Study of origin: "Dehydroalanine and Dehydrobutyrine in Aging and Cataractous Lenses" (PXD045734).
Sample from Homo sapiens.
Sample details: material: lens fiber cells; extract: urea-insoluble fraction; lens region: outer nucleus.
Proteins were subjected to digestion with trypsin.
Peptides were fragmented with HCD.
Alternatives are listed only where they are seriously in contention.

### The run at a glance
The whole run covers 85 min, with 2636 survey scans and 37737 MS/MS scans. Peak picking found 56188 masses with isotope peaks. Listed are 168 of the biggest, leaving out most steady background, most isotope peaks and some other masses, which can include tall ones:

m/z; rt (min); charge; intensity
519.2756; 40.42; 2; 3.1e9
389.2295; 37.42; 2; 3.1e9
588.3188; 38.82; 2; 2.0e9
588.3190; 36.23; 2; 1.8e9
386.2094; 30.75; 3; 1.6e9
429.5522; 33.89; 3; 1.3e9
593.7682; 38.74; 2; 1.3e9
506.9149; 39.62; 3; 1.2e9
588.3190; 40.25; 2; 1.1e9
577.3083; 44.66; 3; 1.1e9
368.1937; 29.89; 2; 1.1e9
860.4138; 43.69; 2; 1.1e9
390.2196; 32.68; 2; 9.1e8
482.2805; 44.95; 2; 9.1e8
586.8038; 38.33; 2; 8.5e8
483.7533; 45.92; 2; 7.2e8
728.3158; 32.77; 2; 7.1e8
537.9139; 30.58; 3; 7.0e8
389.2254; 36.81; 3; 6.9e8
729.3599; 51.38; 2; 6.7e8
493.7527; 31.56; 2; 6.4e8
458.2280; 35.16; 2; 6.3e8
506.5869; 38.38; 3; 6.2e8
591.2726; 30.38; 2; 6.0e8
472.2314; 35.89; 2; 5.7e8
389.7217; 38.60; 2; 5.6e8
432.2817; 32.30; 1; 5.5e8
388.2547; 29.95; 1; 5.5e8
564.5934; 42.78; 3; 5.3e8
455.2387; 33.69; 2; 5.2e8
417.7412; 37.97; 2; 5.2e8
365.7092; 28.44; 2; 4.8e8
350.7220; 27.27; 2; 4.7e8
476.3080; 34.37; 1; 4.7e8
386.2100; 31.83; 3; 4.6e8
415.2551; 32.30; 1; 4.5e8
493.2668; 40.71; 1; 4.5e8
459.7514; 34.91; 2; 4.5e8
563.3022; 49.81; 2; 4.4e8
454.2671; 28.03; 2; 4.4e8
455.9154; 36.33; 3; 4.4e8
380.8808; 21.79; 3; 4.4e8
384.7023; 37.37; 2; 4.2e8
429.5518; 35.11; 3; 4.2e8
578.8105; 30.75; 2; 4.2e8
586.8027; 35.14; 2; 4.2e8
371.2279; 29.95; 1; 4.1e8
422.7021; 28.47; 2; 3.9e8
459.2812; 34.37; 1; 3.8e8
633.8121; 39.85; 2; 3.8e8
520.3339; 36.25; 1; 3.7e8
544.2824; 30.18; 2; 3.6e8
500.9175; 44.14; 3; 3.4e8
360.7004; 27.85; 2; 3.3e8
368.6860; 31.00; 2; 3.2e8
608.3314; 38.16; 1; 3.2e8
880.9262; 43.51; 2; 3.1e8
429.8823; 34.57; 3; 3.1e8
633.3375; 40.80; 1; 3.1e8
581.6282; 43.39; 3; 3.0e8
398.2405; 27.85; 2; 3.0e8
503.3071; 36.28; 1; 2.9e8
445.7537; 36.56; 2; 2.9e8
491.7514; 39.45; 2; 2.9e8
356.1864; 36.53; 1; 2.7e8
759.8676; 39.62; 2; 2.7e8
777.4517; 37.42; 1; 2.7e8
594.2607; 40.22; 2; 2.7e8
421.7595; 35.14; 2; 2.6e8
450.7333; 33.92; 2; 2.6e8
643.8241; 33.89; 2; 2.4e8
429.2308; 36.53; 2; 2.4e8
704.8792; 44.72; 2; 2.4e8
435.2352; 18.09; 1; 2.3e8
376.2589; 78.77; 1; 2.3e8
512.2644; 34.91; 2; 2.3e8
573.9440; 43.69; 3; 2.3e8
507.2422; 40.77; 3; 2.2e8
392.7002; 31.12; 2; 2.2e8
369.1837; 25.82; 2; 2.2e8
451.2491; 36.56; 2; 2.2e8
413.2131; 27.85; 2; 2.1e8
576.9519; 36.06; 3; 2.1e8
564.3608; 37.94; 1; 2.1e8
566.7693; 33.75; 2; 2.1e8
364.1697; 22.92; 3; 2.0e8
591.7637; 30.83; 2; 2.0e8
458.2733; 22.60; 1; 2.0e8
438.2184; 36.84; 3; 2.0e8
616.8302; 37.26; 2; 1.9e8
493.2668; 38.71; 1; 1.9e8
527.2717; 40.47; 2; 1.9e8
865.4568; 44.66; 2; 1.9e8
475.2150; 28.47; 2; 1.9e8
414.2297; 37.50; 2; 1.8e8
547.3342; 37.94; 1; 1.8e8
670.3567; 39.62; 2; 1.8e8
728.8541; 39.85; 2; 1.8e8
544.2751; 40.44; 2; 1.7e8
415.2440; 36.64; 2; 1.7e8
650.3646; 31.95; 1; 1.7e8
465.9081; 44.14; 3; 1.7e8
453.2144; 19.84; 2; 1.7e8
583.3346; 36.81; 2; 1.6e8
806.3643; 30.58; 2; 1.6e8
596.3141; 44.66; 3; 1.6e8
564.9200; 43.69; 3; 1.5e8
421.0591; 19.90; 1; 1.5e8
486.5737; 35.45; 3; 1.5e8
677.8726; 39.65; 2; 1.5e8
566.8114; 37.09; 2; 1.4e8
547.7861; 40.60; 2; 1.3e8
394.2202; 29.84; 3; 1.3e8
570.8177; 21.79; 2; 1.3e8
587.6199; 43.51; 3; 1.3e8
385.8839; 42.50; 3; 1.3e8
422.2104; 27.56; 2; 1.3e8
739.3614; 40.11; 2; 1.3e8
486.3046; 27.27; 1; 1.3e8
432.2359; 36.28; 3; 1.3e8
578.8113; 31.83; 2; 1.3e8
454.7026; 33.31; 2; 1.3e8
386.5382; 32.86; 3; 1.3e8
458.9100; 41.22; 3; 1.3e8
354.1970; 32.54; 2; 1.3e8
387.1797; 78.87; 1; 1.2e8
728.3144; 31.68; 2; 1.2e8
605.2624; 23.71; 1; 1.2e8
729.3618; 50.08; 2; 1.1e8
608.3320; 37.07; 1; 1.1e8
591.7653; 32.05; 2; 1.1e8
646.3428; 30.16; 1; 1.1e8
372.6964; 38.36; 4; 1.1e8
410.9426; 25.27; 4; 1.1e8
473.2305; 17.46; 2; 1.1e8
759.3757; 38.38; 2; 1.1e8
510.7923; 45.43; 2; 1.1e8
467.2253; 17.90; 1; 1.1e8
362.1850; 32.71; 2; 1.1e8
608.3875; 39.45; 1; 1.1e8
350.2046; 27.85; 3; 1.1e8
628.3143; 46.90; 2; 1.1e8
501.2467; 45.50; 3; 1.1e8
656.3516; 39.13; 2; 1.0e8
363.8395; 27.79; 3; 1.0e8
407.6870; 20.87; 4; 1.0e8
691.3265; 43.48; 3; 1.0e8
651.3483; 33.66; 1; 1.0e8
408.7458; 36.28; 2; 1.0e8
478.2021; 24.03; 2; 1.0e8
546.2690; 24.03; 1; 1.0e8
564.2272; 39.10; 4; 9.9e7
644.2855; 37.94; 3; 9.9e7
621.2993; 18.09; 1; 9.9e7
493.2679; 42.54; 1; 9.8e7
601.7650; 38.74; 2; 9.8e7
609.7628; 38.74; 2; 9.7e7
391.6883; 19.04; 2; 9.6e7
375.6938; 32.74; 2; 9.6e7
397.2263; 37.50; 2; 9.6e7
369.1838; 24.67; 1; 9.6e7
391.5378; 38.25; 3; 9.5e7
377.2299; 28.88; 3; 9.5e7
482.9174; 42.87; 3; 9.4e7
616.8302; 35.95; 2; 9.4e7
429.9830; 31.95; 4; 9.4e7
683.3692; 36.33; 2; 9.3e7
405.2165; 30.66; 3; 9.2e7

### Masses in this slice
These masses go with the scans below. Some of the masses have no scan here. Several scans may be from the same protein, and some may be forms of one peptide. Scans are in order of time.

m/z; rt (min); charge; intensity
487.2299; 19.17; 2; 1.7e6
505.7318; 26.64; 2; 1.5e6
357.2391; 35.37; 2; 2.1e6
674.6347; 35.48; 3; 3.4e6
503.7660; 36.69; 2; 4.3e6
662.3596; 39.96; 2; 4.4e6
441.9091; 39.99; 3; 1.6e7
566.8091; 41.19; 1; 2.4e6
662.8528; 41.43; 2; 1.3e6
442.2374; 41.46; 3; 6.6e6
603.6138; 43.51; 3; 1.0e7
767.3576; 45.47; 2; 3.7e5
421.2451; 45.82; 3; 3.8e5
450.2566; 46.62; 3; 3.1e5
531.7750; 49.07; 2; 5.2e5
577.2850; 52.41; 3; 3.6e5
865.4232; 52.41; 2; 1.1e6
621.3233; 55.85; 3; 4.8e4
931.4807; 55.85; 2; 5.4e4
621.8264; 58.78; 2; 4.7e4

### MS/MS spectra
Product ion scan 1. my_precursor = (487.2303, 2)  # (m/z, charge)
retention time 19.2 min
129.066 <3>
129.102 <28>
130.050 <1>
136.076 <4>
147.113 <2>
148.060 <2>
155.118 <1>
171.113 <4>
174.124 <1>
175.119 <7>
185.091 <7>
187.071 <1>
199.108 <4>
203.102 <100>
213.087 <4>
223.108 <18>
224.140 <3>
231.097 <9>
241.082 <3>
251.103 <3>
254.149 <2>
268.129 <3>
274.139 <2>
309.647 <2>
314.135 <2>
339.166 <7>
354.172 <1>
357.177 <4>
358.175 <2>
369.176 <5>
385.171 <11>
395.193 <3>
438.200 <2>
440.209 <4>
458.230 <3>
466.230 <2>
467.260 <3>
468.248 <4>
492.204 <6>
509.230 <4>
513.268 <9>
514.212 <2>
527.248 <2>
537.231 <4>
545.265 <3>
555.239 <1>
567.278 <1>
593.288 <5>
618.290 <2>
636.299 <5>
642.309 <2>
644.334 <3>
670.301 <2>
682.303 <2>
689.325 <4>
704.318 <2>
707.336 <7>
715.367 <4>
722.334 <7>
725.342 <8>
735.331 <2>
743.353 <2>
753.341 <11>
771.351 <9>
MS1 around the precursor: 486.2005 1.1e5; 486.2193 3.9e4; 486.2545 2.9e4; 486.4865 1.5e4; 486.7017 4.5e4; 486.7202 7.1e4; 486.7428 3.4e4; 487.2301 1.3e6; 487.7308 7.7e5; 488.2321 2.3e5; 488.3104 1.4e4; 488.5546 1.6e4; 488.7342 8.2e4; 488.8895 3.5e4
Top hit: ETPAATEAPS
Confidence in the match: 45%
Not ruled out: other, probability 55%
Source protein: Brain acid soluble protein 1 (BASP1, P80723), if the peptide is right
Marked peaks:
y2 203.10
y3 274.14
y8 743.35
b2 231.10
b8 771.35
y2-H2O 185.09
y4-H2O 385.17
y8-H2O 725.34
b2-H2O 213.09
b7-H2O 682.30
b8-H2O 753.34
int. TP-CO 171.11
int. TP 199.11

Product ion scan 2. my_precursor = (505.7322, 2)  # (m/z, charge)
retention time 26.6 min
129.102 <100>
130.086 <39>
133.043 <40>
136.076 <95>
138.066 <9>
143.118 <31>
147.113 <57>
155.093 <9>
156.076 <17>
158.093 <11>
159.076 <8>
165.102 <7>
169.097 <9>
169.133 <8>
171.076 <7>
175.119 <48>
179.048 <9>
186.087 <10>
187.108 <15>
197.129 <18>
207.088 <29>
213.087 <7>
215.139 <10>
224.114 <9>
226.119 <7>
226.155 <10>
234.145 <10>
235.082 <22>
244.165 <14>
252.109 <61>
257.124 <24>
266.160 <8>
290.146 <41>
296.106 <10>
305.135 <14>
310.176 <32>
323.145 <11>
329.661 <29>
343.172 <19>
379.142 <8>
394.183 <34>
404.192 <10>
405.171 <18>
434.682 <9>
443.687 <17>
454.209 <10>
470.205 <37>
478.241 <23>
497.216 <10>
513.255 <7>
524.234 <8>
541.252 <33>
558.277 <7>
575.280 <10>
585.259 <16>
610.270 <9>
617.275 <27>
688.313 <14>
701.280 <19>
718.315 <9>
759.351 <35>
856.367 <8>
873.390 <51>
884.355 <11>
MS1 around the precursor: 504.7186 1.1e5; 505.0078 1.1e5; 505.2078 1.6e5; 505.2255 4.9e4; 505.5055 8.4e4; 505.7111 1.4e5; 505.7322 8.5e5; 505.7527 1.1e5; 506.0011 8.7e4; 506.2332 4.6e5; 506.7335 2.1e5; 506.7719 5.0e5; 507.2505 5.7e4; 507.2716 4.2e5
Top hit: HNAAFC(cam)YK
Confidence in the match: 99%
Source protein: Sorbitol dehydrogenase (SORD, Q00796)
Marked peaks:
y1 147.11
y2 310.18
y3 470.21
y4 617.28
y5 688.31
y6 759.35
y7 873.39
b2 252.11
b3 323.15
b4 394.18
b5 541.25
b6 701.28
y1-H2O 129.10
y1-NH3 130.09
y7-NH3 856.37
b2-NH3 235.08
b3-H2O 305.14
a2 224.11
a5 513.26
p-NH3++ 497.22
int. NA-CO 158.09
int. NA 186.09
int. NAA 257.12
int. AFC(cam) 379.14
int. NAAF 404.19
imm C(cam) 133.04
imm Y 136.08

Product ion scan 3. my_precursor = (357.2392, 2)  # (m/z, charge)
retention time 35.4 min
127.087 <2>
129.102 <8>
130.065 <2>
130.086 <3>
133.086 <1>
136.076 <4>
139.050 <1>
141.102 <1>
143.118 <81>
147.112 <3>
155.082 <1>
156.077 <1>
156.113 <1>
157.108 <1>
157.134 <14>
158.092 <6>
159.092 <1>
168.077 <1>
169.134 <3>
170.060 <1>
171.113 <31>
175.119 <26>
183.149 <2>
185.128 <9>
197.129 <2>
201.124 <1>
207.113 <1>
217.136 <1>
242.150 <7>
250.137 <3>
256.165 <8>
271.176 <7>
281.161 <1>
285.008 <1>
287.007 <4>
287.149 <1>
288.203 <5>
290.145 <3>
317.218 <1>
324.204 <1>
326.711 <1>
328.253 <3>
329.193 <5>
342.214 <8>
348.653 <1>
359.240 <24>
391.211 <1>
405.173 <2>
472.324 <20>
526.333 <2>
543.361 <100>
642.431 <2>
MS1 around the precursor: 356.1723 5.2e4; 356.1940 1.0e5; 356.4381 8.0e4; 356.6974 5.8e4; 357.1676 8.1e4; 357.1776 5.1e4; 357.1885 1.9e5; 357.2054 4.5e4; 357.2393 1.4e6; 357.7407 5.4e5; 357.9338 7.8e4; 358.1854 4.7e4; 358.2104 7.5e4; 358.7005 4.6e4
Top hit: AVAIALR
Confidence in the match: 99%
Source protein: Splicing regulator ARVCF (ARVCF, O00192) (or a close relative)
Marked peaks:
y1 175.12
y2 288.20
y3 359.24
y4 472.32
y5 543.36
y6 642.43
b2 171.11
b3 242.15
y1-H2O 157.11
y1-NH3 158.09
y2-NH3 271.18
y3-NH3 342.21
y5-NH3 526.33
a2 143.12
int. AI-CO 157.13
int. AI 185.13
int. AIA 256.17

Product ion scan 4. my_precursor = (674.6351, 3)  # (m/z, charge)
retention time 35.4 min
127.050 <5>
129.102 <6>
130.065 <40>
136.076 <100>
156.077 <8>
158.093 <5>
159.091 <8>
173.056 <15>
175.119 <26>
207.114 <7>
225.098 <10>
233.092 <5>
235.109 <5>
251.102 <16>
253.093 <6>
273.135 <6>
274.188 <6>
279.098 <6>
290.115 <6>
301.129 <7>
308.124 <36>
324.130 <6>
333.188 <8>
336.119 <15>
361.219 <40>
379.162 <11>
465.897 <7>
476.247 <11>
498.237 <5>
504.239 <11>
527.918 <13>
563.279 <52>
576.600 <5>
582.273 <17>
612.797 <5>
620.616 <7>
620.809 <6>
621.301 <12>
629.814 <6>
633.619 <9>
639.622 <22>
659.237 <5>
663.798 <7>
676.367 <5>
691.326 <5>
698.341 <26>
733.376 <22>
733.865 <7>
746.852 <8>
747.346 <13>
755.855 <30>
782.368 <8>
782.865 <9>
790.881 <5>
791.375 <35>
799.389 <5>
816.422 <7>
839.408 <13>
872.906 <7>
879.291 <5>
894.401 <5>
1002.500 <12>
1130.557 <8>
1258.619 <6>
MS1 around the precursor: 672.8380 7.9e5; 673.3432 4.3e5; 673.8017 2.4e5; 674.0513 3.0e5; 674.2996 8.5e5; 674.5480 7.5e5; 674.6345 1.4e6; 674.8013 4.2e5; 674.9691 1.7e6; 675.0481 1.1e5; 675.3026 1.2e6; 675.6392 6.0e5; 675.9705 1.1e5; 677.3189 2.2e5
Top hit: no confident match

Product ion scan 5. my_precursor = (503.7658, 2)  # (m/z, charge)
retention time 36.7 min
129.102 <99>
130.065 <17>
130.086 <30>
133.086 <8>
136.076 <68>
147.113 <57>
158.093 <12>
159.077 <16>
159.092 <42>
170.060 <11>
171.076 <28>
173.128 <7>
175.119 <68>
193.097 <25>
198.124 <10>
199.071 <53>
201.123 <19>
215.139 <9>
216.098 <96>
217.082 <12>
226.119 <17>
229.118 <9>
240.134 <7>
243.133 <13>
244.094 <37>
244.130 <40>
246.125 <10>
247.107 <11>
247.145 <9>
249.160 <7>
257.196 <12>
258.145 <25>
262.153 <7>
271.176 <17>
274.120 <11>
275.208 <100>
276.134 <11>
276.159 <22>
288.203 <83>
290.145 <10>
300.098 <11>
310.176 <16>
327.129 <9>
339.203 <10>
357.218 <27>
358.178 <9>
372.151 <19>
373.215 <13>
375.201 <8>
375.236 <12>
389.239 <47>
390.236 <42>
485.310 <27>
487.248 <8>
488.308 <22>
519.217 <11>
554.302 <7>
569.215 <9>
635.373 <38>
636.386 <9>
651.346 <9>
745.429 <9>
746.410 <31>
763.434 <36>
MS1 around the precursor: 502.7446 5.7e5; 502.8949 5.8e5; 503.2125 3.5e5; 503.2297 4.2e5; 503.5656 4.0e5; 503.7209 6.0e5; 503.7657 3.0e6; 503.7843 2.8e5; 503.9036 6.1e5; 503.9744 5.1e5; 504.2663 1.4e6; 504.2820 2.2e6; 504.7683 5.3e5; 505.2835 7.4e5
Top hit: (cam)-GEQFVLEK
Confidence in the match: 65%
Not ruled out: GE(cam)QFVLEK, probability 10%; other, probability 25%
Source protein: Beta-crystallin B3 (CRYBB3, P26998), if the peptide is right
Marked peaks for the first candidate:
y1 147.11
y3 389.24
y4 488.31
y5 635.37
y6 763.43
b2 244.09
b3 372.15
b4 519.22
y1-H2O 129.10
y1-NH3 130.09
y2-H2O 258.15
y6-H2O 745.43
y6-NH3 746.41
y6-H2O++ 373.22
a2 216.10
int. QFV 375.20

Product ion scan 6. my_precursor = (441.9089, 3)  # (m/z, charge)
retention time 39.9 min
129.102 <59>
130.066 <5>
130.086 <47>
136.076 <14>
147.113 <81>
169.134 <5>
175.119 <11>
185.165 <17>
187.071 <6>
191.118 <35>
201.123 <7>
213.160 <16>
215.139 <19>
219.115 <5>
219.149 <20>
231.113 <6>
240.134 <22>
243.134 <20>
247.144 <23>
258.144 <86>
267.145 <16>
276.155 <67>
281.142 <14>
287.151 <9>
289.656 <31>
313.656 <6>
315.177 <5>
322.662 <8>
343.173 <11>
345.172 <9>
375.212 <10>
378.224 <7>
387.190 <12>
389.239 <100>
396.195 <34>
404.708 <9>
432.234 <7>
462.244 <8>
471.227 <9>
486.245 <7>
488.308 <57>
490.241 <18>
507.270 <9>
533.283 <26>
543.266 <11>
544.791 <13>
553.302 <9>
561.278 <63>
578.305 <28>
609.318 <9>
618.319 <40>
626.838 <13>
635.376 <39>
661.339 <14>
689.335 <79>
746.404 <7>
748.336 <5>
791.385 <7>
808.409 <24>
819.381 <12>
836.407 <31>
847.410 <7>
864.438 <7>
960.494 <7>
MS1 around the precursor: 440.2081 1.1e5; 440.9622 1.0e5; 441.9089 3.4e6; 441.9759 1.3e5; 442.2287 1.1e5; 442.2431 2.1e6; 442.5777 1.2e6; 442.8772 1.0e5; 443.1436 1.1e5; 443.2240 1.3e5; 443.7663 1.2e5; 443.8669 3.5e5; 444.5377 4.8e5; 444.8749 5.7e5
Top hit: AFRGEQFVLEK
Confidence in the match: 99%
Source protein: Beta-crystallin B3 (CRYBB3, P26998)
Marked peaks:
y1 147.11
y2 276.16
y3 389.24
y4 488.31
y5 635.38
y9++ 553.30
y10++ 626.84
b2 219.12
b3 375.21
b4 432.23
b5 561.28
b5++ 281.14
b6 689.34
b6++ 345.17
b7 836.41
y1-H2O 129.10
y1-NH3 130.09
y2-H2O 258.14
y2-NH3++ 130.07
y6-NH3 746.40
y9-NH3++ 544.79
y10-NH3++ 618.32
b5-H2O 543.27
b7-NH3 819.38
a2 191.12
a5 533.28
a6 661.34
a7 808.41
int. VL-CO 185.17
int. GE 187.07
int. VL 213.16
int. LE-CO 215.14
int. FV-CO 219.15
int. LE 243.13
int. FV 247.14
int. RGE 343.17
int. RGEQ 471.23
int. FRGE 490.24

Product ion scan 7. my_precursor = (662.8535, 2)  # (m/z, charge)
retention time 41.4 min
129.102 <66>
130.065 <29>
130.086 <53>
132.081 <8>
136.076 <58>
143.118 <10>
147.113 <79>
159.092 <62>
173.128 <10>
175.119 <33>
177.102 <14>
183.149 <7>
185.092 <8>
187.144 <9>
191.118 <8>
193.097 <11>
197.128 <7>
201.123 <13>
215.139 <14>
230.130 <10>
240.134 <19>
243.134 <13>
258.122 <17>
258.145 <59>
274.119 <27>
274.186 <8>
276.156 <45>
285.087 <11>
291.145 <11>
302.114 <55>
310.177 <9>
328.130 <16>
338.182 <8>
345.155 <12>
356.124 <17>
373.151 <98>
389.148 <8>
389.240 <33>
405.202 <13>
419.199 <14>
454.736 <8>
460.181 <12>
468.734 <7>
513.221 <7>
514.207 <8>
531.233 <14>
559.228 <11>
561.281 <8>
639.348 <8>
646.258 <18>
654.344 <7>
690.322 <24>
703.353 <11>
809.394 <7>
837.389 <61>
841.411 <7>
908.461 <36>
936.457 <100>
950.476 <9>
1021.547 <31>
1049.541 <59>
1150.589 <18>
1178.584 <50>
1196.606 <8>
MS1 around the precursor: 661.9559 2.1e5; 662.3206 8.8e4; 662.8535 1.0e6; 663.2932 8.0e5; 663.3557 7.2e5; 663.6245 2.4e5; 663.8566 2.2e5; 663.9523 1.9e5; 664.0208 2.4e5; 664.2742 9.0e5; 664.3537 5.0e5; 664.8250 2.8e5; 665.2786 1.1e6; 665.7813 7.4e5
Against scan 6, this peptide measures about 0.99 Da heavier. The peaks in common include scan 6's b5, y1, y2 and y3. Shifted by that mass: scan 6's b6 to 690.32, b7 to 837.39.
Top hit: AFRGEQ(deam)FVLEK
Confidence in the match: 98%
Source protein: Beta-crystallin B3 (CRYBB3, P26998)
Marked peaks:
y1 147.11
y2 276.16
y3 389.24
y8 950.48
b5 561.28
b6 690.32
b7 837.39
b7++ 419.20
b8 936.46
b8++ 468.73
b9 1049.54
b10 1178.58
y1-H2O 129.10
y1-NH3 130.09
y2-H2O 258.15
a2 191.12
a7 809.39
a8 908.46
a9 1021.55
a10 1150.59
int. LE-CO 215.14
int. LE 243.13

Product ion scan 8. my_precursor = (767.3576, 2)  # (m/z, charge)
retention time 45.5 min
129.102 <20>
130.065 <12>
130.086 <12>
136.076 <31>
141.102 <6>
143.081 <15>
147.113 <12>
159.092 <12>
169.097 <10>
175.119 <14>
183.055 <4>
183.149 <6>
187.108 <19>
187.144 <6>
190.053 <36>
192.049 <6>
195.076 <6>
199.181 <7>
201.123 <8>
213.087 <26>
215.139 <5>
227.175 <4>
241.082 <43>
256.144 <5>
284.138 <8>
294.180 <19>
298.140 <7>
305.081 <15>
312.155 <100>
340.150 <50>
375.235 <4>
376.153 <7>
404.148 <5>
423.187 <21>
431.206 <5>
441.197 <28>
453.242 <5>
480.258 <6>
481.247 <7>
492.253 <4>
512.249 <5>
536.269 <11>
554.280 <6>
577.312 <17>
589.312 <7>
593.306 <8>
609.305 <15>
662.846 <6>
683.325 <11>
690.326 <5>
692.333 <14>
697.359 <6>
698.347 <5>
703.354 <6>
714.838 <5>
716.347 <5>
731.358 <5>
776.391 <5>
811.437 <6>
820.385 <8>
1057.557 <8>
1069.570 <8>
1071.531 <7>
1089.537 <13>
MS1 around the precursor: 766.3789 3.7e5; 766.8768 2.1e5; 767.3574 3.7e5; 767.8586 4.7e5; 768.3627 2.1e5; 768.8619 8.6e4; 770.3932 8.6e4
Top hit: none found

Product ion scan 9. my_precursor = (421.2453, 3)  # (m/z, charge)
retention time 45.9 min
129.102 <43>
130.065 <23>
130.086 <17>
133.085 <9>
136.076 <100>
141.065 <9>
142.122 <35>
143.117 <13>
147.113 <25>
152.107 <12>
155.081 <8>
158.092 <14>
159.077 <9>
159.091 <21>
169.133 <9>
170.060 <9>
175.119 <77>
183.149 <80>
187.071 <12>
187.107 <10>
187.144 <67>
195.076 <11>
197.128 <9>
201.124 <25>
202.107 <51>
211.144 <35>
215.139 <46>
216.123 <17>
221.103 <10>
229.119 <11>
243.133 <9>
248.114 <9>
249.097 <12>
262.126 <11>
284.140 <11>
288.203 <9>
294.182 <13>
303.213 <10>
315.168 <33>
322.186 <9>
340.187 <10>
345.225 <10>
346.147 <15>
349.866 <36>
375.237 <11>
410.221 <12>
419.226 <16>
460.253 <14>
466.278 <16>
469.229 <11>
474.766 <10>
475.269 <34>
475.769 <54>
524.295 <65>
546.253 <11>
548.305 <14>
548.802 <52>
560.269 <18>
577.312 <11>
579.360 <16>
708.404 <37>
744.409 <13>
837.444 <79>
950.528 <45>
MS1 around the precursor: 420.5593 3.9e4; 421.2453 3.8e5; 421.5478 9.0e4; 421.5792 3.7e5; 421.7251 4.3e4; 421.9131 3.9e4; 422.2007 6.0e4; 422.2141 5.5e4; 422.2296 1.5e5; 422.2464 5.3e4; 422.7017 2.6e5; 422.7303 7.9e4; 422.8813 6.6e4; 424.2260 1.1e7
Top hit: ITPLEELYKR
Confidence in the match: 99%
Source protein: Rab GDP dissociation inhibitor alpha (GDI1, P31150)
Marked peaks:
y1 175.12
y2 303.21
y3 466.28
y4 579.36
y5 708.40
y6 837.44
y6++ 419.23
y7 950.53
y7++ 475.77
y8++ 524.30
y8+++ 349.87
b2 215.14
y1-NH3 158.09
y6-H2O++ 410.22
b2-H2O 197.13
b3-H2O 294.18
a2 187.14
int. PL-CO 183.15
int. PL 211.14
int. LE 243.13
int. PLE 340.19
int. PLEE 469.23
imm Y 136.08

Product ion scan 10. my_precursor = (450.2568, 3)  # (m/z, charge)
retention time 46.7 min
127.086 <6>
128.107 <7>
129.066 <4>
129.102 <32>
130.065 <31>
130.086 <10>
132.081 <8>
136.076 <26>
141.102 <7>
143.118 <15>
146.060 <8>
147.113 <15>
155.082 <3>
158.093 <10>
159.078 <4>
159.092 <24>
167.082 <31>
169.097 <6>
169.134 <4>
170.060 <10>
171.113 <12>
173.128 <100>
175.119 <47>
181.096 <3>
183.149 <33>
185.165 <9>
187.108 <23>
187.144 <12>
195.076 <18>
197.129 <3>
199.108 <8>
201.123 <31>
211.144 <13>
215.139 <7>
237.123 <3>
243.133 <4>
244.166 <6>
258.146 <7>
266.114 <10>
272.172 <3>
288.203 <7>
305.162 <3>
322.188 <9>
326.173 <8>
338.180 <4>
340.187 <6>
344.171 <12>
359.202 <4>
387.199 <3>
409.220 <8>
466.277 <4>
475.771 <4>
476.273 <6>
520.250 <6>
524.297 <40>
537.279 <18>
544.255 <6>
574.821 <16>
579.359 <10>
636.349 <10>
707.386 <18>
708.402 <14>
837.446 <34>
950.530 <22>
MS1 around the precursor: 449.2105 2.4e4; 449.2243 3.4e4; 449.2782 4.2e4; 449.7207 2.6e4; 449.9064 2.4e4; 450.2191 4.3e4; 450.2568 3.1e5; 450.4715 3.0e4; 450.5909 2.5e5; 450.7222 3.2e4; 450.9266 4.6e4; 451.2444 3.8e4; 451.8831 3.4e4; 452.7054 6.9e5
Relative to scan 9, the neutral mass is about 87.03 Da heavier. Shared peaks include that scan's y1, y3, y4, y5, y6, y7, y7++ and y8++.
Top hit: SITPLEELYKR
Confidence in the match: 99%
Source protein: Rab GDP dissociation inhibitor alpha (GDI1, P31150)
Marked peaks:
y1 175.12
y3 466.28
y4 579.36
y5 708.40
y6 837.45
y7 950.53
y7++ 475.77
y8++ 524.30
y9++ 574.82
b2 201.12
y1-NH3 158.09
a2 173.13
int. TP-CO 171.11
int. TP-H2O 181.10
int. PL-CO 183.15
int. IT-CO 187.14
int. IT-H2O 197.13
int. TP 199.11
int. PL 211.14
int. IT 215.14
int. LE 243.13
int. PLE 340.19
imm Y 136.08

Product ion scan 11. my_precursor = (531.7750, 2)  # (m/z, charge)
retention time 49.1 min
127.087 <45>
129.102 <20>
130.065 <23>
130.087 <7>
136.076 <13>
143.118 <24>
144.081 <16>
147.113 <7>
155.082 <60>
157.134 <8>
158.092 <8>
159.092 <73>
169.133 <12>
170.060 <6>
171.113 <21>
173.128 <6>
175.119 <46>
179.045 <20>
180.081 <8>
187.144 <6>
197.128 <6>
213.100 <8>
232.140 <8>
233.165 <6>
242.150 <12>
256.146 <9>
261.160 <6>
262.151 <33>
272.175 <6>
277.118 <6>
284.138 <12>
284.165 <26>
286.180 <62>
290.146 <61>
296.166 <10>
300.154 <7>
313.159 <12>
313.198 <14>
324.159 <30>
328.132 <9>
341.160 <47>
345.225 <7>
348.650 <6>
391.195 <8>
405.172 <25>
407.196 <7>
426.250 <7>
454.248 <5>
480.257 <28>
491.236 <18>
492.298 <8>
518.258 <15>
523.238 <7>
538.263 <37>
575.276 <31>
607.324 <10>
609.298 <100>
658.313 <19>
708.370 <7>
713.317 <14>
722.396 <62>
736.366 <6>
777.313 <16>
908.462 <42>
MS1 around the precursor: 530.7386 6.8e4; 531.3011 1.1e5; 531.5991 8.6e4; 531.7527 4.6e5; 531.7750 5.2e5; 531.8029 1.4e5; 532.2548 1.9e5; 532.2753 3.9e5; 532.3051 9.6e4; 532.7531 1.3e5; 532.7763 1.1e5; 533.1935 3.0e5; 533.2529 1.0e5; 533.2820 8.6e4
Top hit: GPWLAFESR
Confidence in the match: 99%
Source protein: Beta-crystallin B3 (CRYBB3, P26998)
Marked peaks:
y1 175.12
y2 262.15
y3 391.20
y4 538.26
y5 609.30
y7 908.46
b2 155.08
b3 341.16
b4 454.25
y1-NH3 158.09
a2 127.09
a4 426.25
int. PW-CO 256.15
int. FE 277.12
int. PW 284.14
imm W 159.09

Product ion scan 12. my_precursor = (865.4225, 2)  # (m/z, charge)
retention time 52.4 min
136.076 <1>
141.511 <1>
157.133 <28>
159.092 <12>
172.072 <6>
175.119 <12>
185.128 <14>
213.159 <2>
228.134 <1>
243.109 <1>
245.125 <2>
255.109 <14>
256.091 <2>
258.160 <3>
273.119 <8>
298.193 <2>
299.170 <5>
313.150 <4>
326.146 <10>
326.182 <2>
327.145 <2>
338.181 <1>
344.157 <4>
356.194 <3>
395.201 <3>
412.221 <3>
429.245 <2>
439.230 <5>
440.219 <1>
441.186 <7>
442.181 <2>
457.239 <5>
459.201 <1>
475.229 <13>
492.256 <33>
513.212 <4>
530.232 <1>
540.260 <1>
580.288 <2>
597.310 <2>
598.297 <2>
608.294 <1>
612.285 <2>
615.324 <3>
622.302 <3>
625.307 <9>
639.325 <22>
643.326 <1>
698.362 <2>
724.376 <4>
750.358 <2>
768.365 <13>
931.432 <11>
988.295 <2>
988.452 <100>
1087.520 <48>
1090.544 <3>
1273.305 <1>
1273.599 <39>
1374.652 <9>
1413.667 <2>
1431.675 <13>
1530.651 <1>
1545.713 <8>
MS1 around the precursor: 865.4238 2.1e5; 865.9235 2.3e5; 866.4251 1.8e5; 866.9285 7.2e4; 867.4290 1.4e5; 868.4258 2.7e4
Top hit: AINGTWVGYEFPGYR
Confidence in the match: 99%
Source protein: Beta-crystallin B3 (CRYBB3, P26998)
Marked peaks:
y1 175.12
y2 338.18
y3 395.20
y4 492.26
y5 639.33
y6 768.37
y7 931.43
y8 988.45
y9 1087.52
y10 1273.60
y11 1374.65
y12 1431.68
y13 1545.71
b2 185.13
b3 299.17
b4 356.19
b5 457.24
b6 643.33
y4-NH3 475.23
y5-NH3 622.30
y6-H2O 750.36
y12-H2O 1413.67
b5-H2O 439.23
b5-NH3 440.22
b6-H2O 625.31
b7-H2O 724.38
a2 157.13
a5 429.25
a6 615.32
int. NG 172.07
int. IN 228.13
int. NGT-H2O 255.11
int. NGT 273.12
int. NGTW 459.20
imm Y 136.08
imm W 159.09

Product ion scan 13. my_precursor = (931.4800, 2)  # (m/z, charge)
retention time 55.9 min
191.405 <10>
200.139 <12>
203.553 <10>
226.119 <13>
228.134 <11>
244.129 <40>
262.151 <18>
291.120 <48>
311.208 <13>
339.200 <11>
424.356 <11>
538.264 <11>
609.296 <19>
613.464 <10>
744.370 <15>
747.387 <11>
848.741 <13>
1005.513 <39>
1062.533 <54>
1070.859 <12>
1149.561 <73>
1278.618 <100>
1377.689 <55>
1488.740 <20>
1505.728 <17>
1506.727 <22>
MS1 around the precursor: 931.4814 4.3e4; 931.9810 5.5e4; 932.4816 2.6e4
Compared with scan 11, this peptide measures about 799.41 Da heavier. Shared peaks include that scan's y2, y4 and y5.
Top hit: VGSIQVESGPWLAFESR
Confidence in the match: 99%
Source protein: Beta-crystallin B3 (CRYBB3, P26998)
Marked peaks:
y2 262.15
y4 538.26
y5 609.30
y8 1005.51
y9 1062.53
y10 1149.56
y11 1278.62
y12 1377.69
y13 1505.73
b3 244.13
y13-NH3 1488.74
y13-H2O++ 744.37
b3-H2O 226.12
b4-H2O 339.20
int. QV-CO 200.14
int. QV 228.13
y13 M+1 1506.73

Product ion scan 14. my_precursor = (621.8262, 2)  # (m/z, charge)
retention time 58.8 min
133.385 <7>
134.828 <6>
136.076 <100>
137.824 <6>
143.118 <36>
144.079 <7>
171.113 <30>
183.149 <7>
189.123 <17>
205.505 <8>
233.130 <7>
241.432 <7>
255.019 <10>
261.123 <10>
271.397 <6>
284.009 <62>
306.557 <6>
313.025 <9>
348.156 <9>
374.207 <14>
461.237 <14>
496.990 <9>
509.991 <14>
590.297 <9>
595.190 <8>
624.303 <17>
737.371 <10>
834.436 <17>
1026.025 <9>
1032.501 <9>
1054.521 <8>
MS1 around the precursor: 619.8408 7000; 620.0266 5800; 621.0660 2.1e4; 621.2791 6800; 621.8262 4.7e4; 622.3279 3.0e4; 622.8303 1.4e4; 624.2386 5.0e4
Top hit: SPYLYPLYGLG
Confidence in the match: 99%
Source protein: Rab GDP dissociation inhibitor alpha (GDI1, P31150) (or a close relative)
Marked peaks:
y2 189.12
b3 348.16
b4 461.24
b5 624.30
b7 834.44
b9 1054.52
y2-H2O 171.11
int. PYL 374.21
imm Y 136.08

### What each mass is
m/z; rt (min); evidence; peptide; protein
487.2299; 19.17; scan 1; ETPAATEAPS (only a guess); BASP1, if the peptide is right
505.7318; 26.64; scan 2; HNAAFC(cam)YK; SORD
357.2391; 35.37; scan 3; AVAIALR; ARVCF (or a close relative)
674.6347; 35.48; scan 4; unlabelled; -
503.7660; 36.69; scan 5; (cam)-GEQFVLEK (uncertain); CRYBB3, if the peptide is right
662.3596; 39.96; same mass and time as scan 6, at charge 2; AFRGEQFVLEK; CRYBB3
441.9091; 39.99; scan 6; AFRGEQFVLEK; CRYBB3
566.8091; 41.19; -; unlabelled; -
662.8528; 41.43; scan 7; AFRGEQ(deam)FVLEK; CRYBB3
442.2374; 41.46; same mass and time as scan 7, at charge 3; AFRGEQ(deam)FVLEK; CRYBB3
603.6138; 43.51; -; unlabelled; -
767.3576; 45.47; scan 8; unlabelled; -
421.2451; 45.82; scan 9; ITPLEELYKR; GDI1
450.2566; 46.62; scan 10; SITPLEELYKR; GDI1
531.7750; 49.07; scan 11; GPWLAFESR; CRYBB3
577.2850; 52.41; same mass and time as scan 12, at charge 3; AINGTWVGYEFPGYR; CRYBB3
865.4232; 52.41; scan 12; AINGTWVGYEFPGYR; CRYBB3
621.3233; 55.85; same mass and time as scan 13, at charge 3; VGSIQVESGPWLAFESR; CRYBB3
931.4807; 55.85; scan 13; VGSIQVESGPWLAFESR; CRYBB3
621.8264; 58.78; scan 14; SPYLYPLYGLG; GDI1 (or a close relative)

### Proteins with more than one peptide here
- Scans 6, 7, 11, 12 and 13: 4 peptides of Beta-crystallin B3 (CRYBB3, P26998). These scans cover residues 56-83 and 153-167 of its 211 residues. Scan 5 may belong here too.
- Scans 9, 10 and 14: 3 peptides of Rab GDP dissociation inhibitor alpha (GDI1, P31150). These scans cover residues 45-55 and 222-232 of its 447 residues. 1 of the peptides could also come from a close relative.